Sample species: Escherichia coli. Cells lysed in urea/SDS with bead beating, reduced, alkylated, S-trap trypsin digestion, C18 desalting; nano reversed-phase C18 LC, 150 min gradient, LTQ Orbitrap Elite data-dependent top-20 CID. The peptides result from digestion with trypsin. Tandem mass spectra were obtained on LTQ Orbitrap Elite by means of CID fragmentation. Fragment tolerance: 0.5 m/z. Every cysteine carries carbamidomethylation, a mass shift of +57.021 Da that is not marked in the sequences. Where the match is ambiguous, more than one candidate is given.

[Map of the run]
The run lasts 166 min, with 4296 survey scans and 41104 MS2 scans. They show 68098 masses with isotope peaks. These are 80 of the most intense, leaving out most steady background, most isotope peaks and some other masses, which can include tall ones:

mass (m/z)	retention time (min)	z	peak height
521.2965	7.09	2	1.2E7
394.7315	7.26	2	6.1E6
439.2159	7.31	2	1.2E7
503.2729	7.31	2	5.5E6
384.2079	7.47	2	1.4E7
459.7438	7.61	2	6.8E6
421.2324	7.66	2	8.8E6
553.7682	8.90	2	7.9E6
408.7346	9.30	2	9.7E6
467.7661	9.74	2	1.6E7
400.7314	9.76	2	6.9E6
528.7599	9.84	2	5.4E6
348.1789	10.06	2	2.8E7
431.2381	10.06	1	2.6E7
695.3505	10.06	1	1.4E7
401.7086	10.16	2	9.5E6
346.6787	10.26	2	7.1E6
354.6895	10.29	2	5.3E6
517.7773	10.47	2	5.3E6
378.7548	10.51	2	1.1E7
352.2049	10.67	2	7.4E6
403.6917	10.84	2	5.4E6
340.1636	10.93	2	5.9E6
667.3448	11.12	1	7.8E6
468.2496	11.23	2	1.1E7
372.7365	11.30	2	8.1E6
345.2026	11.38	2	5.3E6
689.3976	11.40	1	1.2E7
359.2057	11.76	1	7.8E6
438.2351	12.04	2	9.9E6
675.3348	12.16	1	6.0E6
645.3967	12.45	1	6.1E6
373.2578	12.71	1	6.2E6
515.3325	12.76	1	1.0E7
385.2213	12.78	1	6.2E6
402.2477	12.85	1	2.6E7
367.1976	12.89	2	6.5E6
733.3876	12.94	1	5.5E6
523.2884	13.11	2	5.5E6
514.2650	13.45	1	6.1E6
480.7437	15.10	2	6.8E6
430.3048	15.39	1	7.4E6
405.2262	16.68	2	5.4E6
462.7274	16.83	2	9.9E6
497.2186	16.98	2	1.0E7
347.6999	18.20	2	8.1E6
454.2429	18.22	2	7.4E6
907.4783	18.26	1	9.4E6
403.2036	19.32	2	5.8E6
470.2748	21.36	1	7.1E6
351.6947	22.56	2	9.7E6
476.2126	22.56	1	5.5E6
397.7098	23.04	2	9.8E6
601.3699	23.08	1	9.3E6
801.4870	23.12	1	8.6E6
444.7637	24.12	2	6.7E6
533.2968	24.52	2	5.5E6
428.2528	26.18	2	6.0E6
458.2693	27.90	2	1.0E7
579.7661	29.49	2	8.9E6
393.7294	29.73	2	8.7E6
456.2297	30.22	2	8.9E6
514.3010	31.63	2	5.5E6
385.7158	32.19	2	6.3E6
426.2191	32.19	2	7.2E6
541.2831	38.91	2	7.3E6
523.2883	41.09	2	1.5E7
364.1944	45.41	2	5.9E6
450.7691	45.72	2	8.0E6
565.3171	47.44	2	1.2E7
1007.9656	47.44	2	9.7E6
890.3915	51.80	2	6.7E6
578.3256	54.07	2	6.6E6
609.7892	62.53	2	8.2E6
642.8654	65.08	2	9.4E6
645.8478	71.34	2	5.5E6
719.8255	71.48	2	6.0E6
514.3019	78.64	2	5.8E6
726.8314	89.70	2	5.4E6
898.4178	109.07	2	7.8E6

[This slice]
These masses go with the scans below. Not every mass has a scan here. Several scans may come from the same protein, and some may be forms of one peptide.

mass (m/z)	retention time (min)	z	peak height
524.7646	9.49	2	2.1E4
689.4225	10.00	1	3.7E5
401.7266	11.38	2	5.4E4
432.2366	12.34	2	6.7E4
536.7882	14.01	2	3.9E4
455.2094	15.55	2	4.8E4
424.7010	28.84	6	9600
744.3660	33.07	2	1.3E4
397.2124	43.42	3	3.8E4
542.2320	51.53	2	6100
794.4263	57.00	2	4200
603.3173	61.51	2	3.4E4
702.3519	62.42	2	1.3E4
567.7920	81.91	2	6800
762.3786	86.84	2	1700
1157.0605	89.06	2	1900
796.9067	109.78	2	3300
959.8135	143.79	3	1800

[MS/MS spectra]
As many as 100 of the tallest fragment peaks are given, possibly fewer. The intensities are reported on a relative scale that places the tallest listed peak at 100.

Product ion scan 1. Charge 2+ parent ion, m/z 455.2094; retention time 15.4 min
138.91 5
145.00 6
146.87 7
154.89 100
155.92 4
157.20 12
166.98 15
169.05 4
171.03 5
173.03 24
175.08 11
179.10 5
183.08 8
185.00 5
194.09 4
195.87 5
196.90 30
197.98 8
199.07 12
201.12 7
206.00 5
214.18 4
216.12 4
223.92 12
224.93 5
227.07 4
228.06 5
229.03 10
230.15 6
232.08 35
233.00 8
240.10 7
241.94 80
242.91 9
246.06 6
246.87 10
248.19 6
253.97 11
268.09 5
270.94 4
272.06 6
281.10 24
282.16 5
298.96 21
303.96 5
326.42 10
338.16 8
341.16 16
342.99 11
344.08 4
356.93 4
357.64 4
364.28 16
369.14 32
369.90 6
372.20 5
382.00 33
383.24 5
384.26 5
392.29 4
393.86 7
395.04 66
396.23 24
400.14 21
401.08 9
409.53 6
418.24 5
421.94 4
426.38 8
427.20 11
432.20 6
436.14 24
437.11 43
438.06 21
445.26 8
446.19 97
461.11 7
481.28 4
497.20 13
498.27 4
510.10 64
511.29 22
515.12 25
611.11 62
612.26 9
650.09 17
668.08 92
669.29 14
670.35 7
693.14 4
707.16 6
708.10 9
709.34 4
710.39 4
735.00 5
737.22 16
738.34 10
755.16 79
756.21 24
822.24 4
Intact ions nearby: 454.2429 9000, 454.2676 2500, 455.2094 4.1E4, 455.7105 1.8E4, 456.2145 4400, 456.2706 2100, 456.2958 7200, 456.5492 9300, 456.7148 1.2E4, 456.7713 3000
Marked peaks:
mz,ion
154.89,b2
446.19,parent-H2O 2+
668.08,y6
241.94,b3
755.16,y7
395.04,y3
510.10,y4
611.11,y5
232.08,y2
382.00,b5-H2O
515.12,b6
756.21,y7 isotope
396.23,y3 isotope
511.29,y4 isotope
298.96,b4
400.14,b5
650.09,y6-H2O or a7
223.92,b3-H2O
175.08,y1
612.26,y5 isotope
707.16,a8
Candidates:
1. GPSGTDYGR: 99%
Source protein: Catecholate siderophore receptor Fiu (fiu, P75780)

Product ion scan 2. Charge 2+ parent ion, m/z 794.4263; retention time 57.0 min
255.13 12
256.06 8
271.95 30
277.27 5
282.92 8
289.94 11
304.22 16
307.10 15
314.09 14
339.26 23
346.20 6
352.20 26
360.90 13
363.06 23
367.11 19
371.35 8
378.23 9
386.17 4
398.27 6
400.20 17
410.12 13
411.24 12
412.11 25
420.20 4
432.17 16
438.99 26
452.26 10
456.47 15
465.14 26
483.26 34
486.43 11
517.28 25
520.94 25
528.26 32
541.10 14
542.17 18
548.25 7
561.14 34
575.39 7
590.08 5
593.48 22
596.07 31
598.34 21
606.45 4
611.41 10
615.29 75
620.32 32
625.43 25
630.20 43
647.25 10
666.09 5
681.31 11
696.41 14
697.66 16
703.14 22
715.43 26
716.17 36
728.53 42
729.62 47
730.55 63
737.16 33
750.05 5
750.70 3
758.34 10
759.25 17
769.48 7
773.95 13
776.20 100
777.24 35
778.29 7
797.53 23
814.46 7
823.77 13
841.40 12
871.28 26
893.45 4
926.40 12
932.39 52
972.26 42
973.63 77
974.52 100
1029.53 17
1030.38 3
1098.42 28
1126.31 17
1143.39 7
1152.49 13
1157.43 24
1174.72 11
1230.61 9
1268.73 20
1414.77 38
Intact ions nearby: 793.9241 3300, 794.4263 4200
Marked peaks:
mz,ion
973.63,y8
615.29,y5
972.26,b10
728.53,y6
483.26,b6-H2O
528.26,y4
271.95,y2
598.34,y5-NH3
400.20,y3
255.13,y2-NH3
841.40,b9-H2O or y7-H2O
1230.61,y11
386.17,a5
750.70,y14 2+
Candidates:
1. SAPTGSINMISKQPR selected as M+1: 90%
2. SAPTGSIN[+0.9840]MISKQPR: 5%
Source protein: Catecholate siderophore receptor Fiu (fiu, P75780)

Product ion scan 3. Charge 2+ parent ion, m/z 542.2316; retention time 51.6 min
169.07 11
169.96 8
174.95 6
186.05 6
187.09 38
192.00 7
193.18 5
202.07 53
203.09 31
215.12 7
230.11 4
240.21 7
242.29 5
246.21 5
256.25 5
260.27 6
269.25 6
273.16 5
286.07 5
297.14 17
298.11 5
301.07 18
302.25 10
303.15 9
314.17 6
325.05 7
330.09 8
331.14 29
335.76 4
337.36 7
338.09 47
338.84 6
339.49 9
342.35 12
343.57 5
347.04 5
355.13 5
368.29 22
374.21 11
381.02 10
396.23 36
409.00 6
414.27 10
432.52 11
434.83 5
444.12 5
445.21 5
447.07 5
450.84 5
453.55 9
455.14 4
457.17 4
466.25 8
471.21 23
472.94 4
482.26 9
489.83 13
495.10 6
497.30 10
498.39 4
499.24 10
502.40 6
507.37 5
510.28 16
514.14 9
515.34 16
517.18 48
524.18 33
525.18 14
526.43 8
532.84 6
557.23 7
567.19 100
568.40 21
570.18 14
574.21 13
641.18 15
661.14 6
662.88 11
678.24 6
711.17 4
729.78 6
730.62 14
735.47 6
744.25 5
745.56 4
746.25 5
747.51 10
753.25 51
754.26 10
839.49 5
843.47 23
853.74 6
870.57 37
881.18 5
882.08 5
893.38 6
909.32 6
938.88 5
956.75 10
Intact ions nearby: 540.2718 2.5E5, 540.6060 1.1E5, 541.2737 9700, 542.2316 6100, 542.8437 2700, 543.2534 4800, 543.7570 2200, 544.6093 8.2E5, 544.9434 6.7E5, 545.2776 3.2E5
Marked peaks:
mz,ion
567.19,y5
753.25,y6
517.18,b4
338.09,y2
331.14,b3
510.28,y4
574.21,b5
754.26,y6 isotope
557.23,b5-NH3
314.17,b3-NH3
909.32,b8
746.25,b7
Candidates:
1. SDQWGGDYR: 99%
Source protein: 2,4-dienoyl-CoA reductase [(2E)-enoyl-CoA-producing] (fadH, P42593)

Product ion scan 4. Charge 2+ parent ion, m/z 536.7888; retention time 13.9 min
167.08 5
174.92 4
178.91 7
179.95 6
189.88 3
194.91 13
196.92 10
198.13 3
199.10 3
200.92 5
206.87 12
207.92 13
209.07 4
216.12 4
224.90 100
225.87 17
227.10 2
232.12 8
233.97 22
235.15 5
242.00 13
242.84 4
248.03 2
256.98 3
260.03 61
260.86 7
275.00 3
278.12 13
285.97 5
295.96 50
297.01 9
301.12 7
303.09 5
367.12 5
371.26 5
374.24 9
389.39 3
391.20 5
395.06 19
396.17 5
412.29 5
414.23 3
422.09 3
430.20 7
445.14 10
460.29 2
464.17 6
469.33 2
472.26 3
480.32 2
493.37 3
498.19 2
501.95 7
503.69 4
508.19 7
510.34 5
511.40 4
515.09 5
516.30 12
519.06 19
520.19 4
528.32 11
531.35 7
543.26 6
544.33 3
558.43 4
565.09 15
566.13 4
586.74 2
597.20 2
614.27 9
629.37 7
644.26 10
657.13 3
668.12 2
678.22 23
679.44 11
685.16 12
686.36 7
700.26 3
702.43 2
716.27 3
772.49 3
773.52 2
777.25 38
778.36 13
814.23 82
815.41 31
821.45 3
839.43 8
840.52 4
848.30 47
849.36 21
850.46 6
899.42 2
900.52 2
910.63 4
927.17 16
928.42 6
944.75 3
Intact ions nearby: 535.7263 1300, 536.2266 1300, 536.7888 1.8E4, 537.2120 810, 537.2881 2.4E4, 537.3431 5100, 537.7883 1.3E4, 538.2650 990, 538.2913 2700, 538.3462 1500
Marked peaks:
mz,ion
224.90,b2
295.96,b3
848.30,y8
777.25,y7
678.22,y6
233.97,y2
849.36,y8 isotope
395.06,b4
565.09,y5
778.36,y7 isotope
207.92,b2-NH3
206.87,b2-H2O
196.92,a2
508.19,b5
464.17,y4
367.12,a4
396.17,b4 isotope
566.13,y5 isotope
Candidates:
1. SHAVLTTESK: 99%
Source protein: Antitoxin PrlF (prlF, P15373)

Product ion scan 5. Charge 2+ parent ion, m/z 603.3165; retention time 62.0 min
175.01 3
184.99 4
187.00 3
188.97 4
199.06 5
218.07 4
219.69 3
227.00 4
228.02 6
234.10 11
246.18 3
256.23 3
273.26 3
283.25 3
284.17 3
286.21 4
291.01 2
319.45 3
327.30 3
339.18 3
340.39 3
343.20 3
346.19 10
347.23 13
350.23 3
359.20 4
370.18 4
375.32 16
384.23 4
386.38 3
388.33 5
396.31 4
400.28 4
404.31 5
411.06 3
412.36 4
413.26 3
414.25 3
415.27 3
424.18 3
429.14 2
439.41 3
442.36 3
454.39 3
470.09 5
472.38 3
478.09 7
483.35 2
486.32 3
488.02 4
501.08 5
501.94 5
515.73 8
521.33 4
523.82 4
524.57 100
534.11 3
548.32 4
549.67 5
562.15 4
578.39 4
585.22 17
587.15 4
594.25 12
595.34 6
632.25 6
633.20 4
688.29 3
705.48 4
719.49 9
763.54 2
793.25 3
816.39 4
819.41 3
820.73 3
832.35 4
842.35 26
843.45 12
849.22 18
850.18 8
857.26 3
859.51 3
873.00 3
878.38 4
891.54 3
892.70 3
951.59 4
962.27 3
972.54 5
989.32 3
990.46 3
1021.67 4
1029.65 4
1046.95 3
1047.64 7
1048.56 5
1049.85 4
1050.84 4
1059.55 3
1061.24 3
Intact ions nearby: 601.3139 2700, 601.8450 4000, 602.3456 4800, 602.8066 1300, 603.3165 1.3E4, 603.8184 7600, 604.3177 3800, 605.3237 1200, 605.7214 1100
Marked peaks:
mz,ion
524.57,y10 2+
842.35,b9-NH3
849.22,y8
347.23,y3
594.25,parent-H2O 2+
843.45,b9-NH3 isotope
234.10,y2
850.18,y8 isotope
478.09,y4
228.02,a3
972.54,b10
414.25,b5
1059.55,b11
256.23,b3
339.18,b4-H2O
Candidates:
1. SAPTGSINMISK: 99%
Source protein: Catecholate siderophore receptor Fiu (fiu, P75780)

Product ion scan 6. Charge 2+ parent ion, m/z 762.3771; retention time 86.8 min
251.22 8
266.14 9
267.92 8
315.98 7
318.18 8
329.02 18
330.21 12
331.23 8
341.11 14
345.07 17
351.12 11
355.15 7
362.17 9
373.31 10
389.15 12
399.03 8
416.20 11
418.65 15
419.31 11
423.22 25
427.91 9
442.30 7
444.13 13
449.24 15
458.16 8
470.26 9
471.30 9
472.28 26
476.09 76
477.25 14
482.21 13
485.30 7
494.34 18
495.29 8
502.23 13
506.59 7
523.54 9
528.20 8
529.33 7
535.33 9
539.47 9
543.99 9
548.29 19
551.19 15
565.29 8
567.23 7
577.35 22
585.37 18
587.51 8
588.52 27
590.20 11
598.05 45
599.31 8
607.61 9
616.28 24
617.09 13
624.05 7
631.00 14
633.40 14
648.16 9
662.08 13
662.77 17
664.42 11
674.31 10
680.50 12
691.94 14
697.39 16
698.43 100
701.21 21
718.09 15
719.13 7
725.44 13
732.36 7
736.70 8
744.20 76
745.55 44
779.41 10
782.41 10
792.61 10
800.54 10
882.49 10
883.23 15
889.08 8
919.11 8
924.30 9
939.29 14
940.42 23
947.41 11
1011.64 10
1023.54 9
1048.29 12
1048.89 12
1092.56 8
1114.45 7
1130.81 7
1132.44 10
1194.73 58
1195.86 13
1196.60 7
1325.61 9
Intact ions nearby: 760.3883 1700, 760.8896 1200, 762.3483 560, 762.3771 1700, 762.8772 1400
Marked peaks:
mz,ion
476.09,y4
1194.73,y11
598.05,y11 2+
577.35,y5
585.37,b6
939.29,y8
477.25,y4 isotope
1195.86,y11 isotope
947.41,b9
782.41,b8-H2O
800.54,b8
362.17,y3-NH3
458.16,y4-H2O
567.23,b6-H2O
Candidates:
1. VMVPSASQFTPM[+15.9949]GR: 90%
Source protein: Lipoprotein-releasing system transmembrane protein LolC (lolC, P0ADC5)

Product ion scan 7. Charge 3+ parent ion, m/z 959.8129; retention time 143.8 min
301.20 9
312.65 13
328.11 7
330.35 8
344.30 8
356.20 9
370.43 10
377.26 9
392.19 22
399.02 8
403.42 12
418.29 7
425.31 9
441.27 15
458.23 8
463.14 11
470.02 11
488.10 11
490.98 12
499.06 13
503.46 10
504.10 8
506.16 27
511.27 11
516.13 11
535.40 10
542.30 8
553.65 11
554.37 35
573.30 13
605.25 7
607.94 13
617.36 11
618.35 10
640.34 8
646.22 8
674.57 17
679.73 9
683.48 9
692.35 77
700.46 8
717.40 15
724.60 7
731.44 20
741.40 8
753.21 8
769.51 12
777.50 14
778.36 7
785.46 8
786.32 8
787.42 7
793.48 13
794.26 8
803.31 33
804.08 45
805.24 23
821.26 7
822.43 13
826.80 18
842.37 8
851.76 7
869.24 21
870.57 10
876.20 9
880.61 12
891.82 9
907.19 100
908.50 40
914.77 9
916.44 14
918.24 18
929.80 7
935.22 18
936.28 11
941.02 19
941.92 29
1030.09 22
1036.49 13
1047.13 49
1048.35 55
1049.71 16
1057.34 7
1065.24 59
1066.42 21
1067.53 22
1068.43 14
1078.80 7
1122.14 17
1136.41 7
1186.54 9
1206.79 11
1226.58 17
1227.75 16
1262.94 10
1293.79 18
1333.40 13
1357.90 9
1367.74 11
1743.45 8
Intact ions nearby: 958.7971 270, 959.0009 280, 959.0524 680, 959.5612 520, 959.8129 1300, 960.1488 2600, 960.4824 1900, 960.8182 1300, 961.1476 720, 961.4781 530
Marked peaks:
mz,ion
692.35,y6
506.16,y4
392.19,y3-NH3
822.43,y15 2+
1036.49,b19 2+
403.42,y7 2+
617.36,b11 2+
488.10,y4-H2O
1367.74,y24 2+
1186.54,b22 2+
753.21,b7
1136.41,b10
Candidates:
1. AAFDPHNRLNPGKICPPEGLDAPMMK selected as M+1: 50%
Source protein: D-2-hydroxyglutarate dehydrogenase (ydiJ, P77748), if the peptide is right

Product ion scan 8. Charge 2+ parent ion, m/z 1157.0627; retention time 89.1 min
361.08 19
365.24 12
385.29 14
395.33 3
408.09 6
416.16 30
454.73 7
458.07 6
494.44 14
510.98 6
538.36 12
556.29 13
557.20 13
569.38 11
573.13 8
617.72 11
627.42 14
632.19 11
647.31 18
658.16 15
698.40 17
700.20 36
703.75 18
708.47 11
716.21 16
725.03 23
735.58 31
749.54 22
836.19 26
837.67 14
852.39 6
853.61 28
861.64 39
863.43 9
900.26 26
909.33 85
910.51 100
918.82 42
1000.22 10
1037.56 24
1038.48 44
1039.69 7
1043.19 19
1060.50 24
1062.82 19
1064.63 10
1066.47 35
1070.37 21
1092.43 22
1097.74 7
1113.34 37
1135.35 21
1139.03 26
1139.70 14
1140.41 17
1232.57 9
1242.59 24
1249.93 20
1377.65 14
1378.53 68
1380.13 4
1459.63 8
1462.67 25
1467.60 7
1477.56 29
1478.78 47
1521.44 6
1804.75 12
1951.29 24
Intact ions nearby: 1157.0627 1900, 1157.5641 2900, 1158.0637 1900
Marked peaks:
mz,ion
909.33,y9
1378.53,y13
918.82,y17 2+
1477.56,y14
836.19,b7
1037.56,y10
1232.57,y12-NH3
1459.63,y14-H2O
852.39,y8
395.33,y3
Candidates:
1. DTFNTEQVEVIKGPSGTDYGR: 99%
Source protein: Catecholate siderophore receptor Fiu (fiu, P75780)

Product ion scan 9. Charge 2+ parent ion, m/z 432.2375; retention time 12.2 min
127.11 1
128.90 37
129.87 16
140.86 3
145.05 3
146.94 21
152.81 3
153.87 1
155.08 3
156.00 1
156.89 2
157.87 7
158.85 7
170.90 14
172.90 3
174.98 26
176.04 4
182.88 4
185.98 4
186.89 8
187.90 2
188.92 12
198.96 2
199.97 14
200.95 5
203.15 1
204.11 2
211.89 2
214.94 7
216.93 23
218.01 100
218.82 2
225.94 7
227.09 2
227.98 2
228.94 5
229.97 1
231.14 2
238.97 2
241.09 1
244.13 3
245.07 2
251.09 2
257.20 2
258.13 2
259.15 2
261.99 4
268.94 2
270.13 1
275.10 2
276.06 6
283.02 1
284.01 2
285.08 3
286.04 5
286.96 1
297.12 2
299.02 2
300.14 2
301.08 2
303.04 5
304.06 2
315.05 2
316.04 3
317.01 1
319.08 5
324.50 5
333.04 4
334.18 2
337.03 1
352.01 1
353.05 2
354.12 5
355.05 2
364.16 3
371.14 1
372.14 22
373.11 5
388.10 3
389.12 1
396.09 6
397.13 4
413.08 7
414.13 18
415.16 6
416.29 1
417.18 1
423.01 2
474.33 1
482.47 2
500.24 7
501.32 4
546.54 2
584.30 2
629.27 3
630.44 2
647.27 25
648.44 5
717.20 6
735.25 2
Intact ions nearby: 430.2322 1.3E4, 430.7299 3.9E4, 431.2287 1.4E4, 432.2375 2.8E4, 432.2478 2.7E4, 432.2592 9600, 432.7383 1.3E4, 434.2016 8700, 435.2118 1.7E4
Marked peaks:
mz,ion
128.90,y1-H2O
647.27,y5
216.93,b2
372.14,y3
146.94,y1
199.97,b2-NH3
188.92,a2
500.24,y4
717.20,b6
648.44,y5 isotope
373.11,y3 isotope
354.12,y3-H2O
198.96,b2-H2O
Candidates:
1. TDFKPQK: 95%
Source protein: Catecholate siderophore receptor Fiu (fiu, P75780)

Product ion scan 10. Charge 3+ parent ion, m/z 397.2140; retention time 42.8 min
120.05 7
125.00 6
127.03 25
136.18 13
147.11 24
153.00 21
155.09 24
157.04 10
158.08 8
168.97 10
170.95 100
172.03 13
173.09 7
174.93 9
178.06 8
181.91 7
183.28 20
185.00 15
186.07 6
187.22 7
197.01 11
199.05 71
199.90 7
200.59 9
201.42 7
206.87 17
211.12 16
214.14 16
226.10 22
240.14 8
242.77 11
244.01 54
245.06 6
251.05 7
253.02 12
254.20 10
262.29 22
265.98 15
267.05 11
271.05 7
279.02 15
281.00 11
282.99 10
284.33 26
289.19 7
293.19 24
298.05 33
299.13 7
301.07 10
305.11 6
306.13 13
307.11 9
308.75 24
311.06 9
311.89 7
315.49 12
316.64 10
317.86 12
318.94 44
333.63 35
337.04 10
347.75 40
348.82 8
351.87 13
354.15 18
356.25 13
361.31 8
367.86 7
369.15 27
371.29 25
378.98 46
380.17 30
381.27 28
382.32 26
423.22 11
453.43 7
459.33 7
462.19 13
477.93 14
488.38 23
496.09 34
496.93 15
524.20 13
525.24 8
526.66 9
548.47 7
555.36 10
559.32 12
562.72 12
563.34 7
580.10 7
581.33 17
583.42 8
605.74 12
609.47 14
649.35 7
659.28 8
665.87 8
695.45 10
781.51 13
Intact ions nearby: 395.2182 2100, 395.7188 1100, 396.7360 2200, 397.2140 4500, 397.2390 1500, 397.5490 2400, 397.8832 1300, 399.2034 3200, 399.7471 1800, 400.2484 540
Marked peaks:
mz,ion
170.95,a2
199.05,b2
244.01,y2
347.75,b7 2+
333.63,y6 2+
496.09,y4 or y9 2+
147.11,y1
581.33,b6
524.20,b5
305.11,y5 2+
Candidates:
1. TPPIDGIDHPK: 99%
Source protein: 2,4-dienoyl-CoA reductase [(2E)-enoyl-CoA-producing] (fadH, P42593)

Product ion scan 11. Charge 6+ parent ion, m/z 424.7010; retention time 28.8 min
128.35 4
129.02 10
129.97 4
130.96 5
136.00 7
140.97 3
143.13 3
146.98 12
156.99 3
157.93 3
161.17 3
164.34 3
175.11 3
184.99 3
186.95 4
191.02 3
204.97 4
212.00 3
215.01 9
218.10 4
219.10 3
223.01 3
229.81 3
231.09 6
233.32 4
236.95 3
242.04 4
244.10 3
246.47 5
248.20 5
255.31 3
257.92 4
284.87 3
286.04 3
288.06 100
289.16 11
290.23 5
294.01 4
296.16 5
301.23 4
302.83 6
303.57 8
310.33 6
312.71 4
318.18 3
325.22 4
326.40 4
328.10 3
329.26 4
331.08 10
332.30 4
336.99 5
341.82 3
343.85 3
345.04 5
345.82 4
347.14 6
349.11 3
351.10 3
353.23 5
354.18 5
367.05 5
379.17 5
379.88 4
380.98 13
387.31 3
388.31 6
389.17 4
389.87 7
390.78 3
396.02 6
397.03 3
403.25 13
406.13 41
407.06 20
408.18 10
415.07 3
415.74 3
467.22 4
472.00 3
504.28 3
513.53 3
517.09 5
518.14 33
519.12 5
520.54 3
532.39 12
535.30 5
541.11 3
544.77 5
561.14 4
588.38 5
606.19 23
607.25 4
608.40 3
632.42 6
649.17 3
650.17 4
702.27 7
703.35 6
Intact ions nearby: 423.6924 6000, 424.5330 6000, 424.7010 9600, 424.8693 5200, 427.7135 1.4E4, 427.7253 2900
Marked peaks:
mz,ion
380.98,b7 2+
403.25,y7 2+
146.98,y1
129.02,y1-H2O
Candidates:
1. FGAKLENVSVGCCGMAGTYGHEAK: 40%
Source protein: D-2-hydroxyglutarate dehydrogenase (ydiJ, P77748), if the peptide is right

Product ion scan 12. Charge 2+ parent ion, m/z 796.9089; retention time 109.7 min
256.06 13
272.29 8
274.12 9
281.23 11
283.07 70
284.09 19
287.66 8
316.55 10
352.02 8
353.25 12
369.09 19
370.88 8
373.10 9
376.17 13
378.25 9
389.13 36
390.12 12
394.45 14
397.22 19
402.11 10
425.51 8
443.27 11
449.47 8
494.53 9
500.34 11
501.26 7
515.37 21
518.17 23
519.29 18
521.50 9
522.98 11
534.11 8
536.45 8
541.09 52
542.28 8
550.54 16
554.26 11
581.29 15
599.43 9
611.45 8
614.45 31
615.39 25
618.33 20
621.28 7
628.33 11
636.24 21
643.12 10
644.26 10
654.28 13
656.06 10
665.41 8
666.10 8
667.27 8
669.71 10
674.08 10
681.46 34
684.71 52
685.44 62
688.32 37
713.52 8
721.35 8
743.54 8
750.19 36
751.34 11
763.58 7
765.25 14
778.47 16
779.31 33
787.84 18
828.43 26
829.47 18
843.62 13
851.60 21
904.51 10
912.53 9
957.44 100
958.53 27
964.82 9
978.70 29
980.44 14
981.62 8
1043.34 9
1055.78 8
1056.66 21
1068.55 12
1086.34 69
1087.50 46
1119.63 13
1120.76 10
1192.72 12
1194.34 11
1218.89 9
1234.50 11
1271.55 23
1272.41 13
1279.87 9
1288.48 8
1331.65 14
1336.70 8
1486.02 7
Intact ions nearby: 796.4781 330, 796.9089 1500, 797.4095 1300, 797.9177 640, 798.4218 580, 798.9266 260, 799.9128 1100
Marked peaks:
mz,ion
957.44,y7
1086.34,y8
684.71,y11 2+
1087.50,y8 isotope
389.13,y3
681.46,y5
958.53,y7 isotope
828.43,y6
518.17,y4
1271.55,y10
636.24,b6
618.33,b6-H2O
829.47,y6 isotope
787.84,parent-H2O 2+
765.25,b7
1272.41,y10 isotope
390.12,y3 isotope
1288.48,b11-NH3
Candidates:
1. [-17.0265]-QIPGKEEFYETLR: 99%
Source protein: 2,4-dienoyl-CoA reductase [(2E)-enoyl-CoA-producing] (fadH, P42593)

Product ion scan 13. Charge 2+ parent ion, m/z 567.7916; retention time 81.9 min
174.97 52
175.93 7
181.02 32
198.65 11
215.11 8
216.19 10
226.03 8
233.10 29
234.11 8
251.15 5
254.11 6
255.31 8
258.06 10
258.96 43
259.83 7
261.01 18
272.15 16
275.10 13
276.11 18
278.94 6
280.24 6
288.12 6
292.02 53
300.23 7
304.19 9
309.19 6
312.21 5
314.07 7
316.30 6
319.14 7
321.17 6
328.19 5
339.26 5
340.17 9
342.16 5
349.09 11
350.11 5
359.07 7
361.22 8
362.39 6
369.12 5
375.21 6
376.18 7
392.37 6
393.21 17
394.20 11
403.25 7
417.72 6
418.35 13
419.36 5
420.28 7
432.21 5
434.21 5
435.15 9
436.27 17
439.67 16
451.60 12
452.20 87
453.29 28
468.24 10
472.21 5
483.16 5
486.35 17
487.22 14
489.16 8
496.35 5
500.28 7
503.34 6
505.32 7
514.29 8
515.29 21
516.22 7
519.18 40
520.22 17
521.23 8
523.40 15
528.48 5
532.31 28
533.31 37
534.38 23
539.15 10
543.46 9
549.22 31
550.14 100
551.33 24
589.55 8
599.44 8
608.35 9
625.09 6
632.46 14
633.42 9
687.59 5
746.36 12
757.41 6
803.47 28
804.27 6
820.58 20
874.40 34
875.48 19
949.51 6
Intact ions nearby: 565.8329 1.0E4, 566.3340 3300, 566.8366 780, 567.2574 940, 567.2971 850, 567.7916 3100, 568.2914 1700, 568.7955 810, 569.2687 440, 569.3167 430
Marked peaks:
mz,ion
174.97,y1
519.18,y4
874.40,y8
233.10,a2
803.47,y7
875.48,y8 isotope
261.01,b2
486.35,y9 2+
520.22,y4 isotope
746.36,y6
304.19,a3
314.07,b3-H2O
804.27,y7 isotope
Candidates:
1. YPAGNITGWR: 99%
Source protein: Lipoprotein-releasing system transmembrane protein LolC (lolC, P0ADC5)

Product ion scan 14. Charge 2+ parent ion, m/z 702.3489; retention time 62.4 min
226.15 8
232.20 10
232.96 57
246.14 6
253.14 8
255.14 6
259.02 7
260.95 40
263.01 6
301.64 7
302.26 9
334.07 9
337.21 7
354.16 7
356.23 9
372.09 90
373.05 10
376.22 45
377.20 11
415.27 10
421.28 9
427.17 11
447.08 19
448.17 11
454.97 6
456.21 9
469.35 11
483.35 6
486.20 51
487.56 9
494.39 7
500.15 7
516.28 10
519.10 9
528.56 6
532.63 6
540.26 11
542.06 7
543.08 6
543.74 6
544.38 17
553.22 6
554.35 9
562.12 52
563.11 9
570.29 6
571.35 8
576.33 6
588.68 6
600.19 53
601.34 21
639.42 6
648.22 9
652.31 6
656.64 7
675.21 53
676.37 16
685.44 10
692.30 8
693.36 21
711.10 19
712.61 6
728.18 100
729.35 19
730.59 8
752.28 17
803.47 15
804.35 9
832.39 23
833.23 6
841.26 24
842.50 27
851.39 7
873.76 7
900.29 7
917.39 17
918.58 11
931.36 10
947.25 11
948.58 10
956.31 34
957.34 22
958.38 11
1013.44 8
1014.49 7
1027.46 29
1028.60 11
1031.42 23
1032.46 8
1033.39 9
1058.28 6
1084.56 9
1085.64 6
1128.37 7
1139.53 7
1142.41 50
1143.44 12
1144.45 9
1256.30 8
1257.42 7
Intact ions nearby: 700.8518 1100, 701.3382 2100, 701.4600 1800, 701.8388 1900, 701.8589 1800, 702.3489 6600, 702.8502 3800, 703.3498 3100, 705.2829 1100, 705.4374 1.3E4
Marked peaks:
mz,ion
372.09,y3
232.96,a2
675.21,b6
562.12,b5
486.20,y4
376.22,b3
260.95,b2
957.34,y8
693.36,parent-H2O 2+
447.08,b4
676.37,b6 isotope
1143.44,y10
958.38,y8 isotope
377.20,b3 isotope
373.05,y3 isotope
1144.45,y10 isotope
563.11,b5 isotope
900.29,b8-H2O
354.16,y3-H2O
1257.42,b11
Candidates:
1. FLDADIQN[+0.9840]NPQK: 30%
2. FLDADIQNNPQ[+0.9840]K: 30%
3. FLDADIQNN[+0.9840]PQK: 20%
4. FLDADIQNNPQK selected as M+1: 15%
Source protein: Antitoxin PrlF (prlF, P15373)

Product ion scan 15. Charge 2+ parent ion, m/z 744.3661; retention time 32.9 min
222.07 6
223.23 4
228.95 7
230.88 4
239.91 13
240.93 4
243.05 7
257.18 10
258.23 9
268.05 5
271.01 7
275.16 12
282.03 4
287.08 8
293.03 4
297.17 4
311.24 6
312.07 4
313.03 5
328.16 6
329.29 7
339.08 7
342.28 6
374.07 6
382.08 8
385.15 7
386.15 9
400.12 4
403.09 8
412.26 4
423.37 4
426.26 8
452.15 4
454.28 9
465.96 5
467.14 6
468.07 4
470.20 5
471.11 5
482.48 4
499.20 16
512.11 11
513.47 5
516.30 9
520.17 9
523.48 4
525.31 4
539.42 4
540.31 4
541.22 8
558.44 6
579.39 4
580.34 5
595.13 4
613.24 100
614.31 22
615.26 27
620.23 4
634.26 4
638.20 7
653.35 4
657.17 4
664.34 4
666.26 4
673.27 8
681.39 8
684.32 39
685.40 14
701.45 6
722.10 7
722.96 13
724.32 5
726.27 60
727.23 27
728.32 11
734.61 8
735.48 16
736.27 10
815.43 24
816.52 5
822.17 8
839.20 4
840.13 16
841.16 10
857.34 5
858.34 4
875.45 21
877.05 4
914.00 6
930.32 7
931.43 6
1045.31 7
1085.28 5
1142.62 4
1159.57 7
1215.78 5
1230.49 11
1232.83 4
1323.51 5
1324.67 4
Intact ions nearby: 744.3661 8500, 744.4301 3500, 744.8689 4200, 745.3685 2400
Marked peaks:
mz,ion
613.24,y5
684.32,y6
815.43,y7
614.31,y5 isotope
875.45,b8
499.20,y4-NH3
735.48,parent-H2O 2+
685.40,y6 isotope
275.16,y2
1230.49,y11
257.18,y2-H2O
386.15,y3-NH3
516.30,y4
426.26,b4-H2O
541.22,b5-NH3
403.09,y3
673.27,b6
1159.57,y10
329.29,b3
311.24,b3-H2O
857.34,b8-H2O
816.52,y7 isotope
1323.51,b12-H2O
Candidates:
1. EKADNDMAPLQQK: 99%
Source protein: Uncharacterized protein YhhM (yhhM, P37615)

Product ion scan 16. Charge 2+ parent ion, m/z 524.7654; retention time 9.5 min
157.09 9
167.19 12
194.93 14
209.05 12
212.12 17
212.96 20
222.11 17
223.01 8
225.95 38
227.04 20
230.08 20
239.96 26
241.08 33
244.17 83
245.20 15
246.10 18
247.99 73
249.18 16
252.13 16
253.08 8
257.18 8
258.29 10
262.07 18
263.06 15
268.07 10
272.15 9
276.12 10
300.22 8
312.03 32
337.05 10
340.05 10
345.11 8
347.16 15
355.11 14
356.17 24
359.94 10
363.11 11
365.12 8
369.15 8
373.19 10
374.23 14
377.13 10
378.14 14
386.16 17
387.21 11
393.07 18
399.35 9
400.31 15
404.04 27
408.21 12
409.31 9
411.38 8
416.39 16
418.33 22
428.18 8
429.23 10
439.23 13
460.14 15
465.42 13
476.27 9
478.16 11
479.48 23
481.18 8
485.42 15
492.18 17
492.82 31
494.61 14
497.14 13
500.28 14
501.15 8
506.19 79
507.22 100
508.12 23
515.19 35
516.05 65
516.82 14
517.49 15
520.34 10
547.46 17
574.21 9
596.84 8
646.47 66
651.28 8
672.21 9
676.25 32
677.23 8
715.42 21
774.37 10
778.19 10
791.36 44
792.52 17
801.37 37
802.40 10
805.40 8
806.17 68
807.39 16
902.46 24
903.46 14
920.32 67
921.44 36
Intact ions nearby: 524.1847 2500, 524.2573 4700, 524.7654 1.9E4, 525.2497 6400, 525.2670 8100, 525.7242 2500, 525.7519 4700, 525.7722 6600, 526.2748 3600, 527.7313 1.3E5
Marked peaks:
mz,ion
247.99,y2
920.32,y8
516.05,parent-H2O 2+
791.36,y7
801.37,b7
921.44,y8 isotope
241.08,b2-NH3
676.25,y6
356.17,b3-NH3
902.46,b8
418.33,y4
230.08,a2 or y2-H2O
792.52,y7 isotope
547.46,y5
347.16,y3
903.46,b8 isotope
355.11,b3-H2O
258.29,b2
802.40,b7 isotope
373.19,b3
677.23,y6 isotope
345.11,a3
Candidates:
1. KEDEEAVTK: 99%
Source protein: Ferric enterobactin transport ATP-binding protein FepC (fepC, P23878)

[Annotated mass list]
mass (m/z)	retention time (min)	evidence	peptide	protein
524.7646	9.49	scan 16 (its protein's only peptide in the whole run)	KEDEEAVTK	fepC (rests on one peptide)
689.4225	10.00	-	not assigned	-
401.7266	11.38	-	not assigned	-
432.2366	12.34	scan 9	TDFKPQK	fiu
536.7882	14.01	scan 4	SHAVLTTESK	prlF
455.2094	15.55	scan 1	GPSGTDYGR	fiu
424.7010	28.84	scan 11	FGAKLENVSVGCCGMAGTYGHEAK (only a guess)	ydiJ, if the peptide is right
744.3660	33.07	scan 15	EKADNDMAPLQQK	yhhM
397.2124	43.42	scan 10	TPPIDGIDHPK	fadH
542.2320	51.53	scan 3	SDQWGGDYR	fadH
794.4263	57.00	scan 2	SAPTGSINMISKQPR selected as M+1	fiu
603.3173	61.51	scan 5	SAPTGSINMISK	fiu
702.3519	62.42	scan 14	FLDADIQN[+0.9840]NPQK (modification uncertain)	prlF
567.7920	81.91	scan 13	YPAGNITGWR	lolC
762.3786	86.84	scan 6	VMVPSASQFTPM[+15.9949]GR	lolC
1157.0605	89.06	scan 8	DTFNTEQVEVIKGPSGTDYGR	fiu
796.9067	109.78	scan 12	[-17.0265]-QIPGKEEFYETLR	fadH
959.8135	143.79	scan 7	AAFDPHNRLNPGKICPPEGLDAPMMK selected as M+1 (only a guess)	ydiJ, if the peptide is right

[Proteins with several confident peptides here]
- Scans 1, 2, 5, 8 and 9: 5 peptides of Catecholate siderophore receptor Fiu (fiu, P75780). These scans cover residues 143-178 and 559-565 of its 760 residues.
- Scans 3, 10 and 12: 3 peptides of 2,4-dienoyl-CoA reductase [(2E)-enoyl-CoA-producing] (fadH, P42593). These scans cover residues 181-189, 418-430 and 470-480 of its 672 residues.
- Scans 4 and 14: 2 peptides of Antitoxin PrlF (prlF, P15373). These scans cover residues 7-16 and 72-83 of its 111 residues.
- Scans 6 and 13: 2 peptides of Lipoprotein-releasing system transmembrane protein LolC (lolC, P0ADC5). These scans cover residues 164-177 and 214-223 of its 399 residues.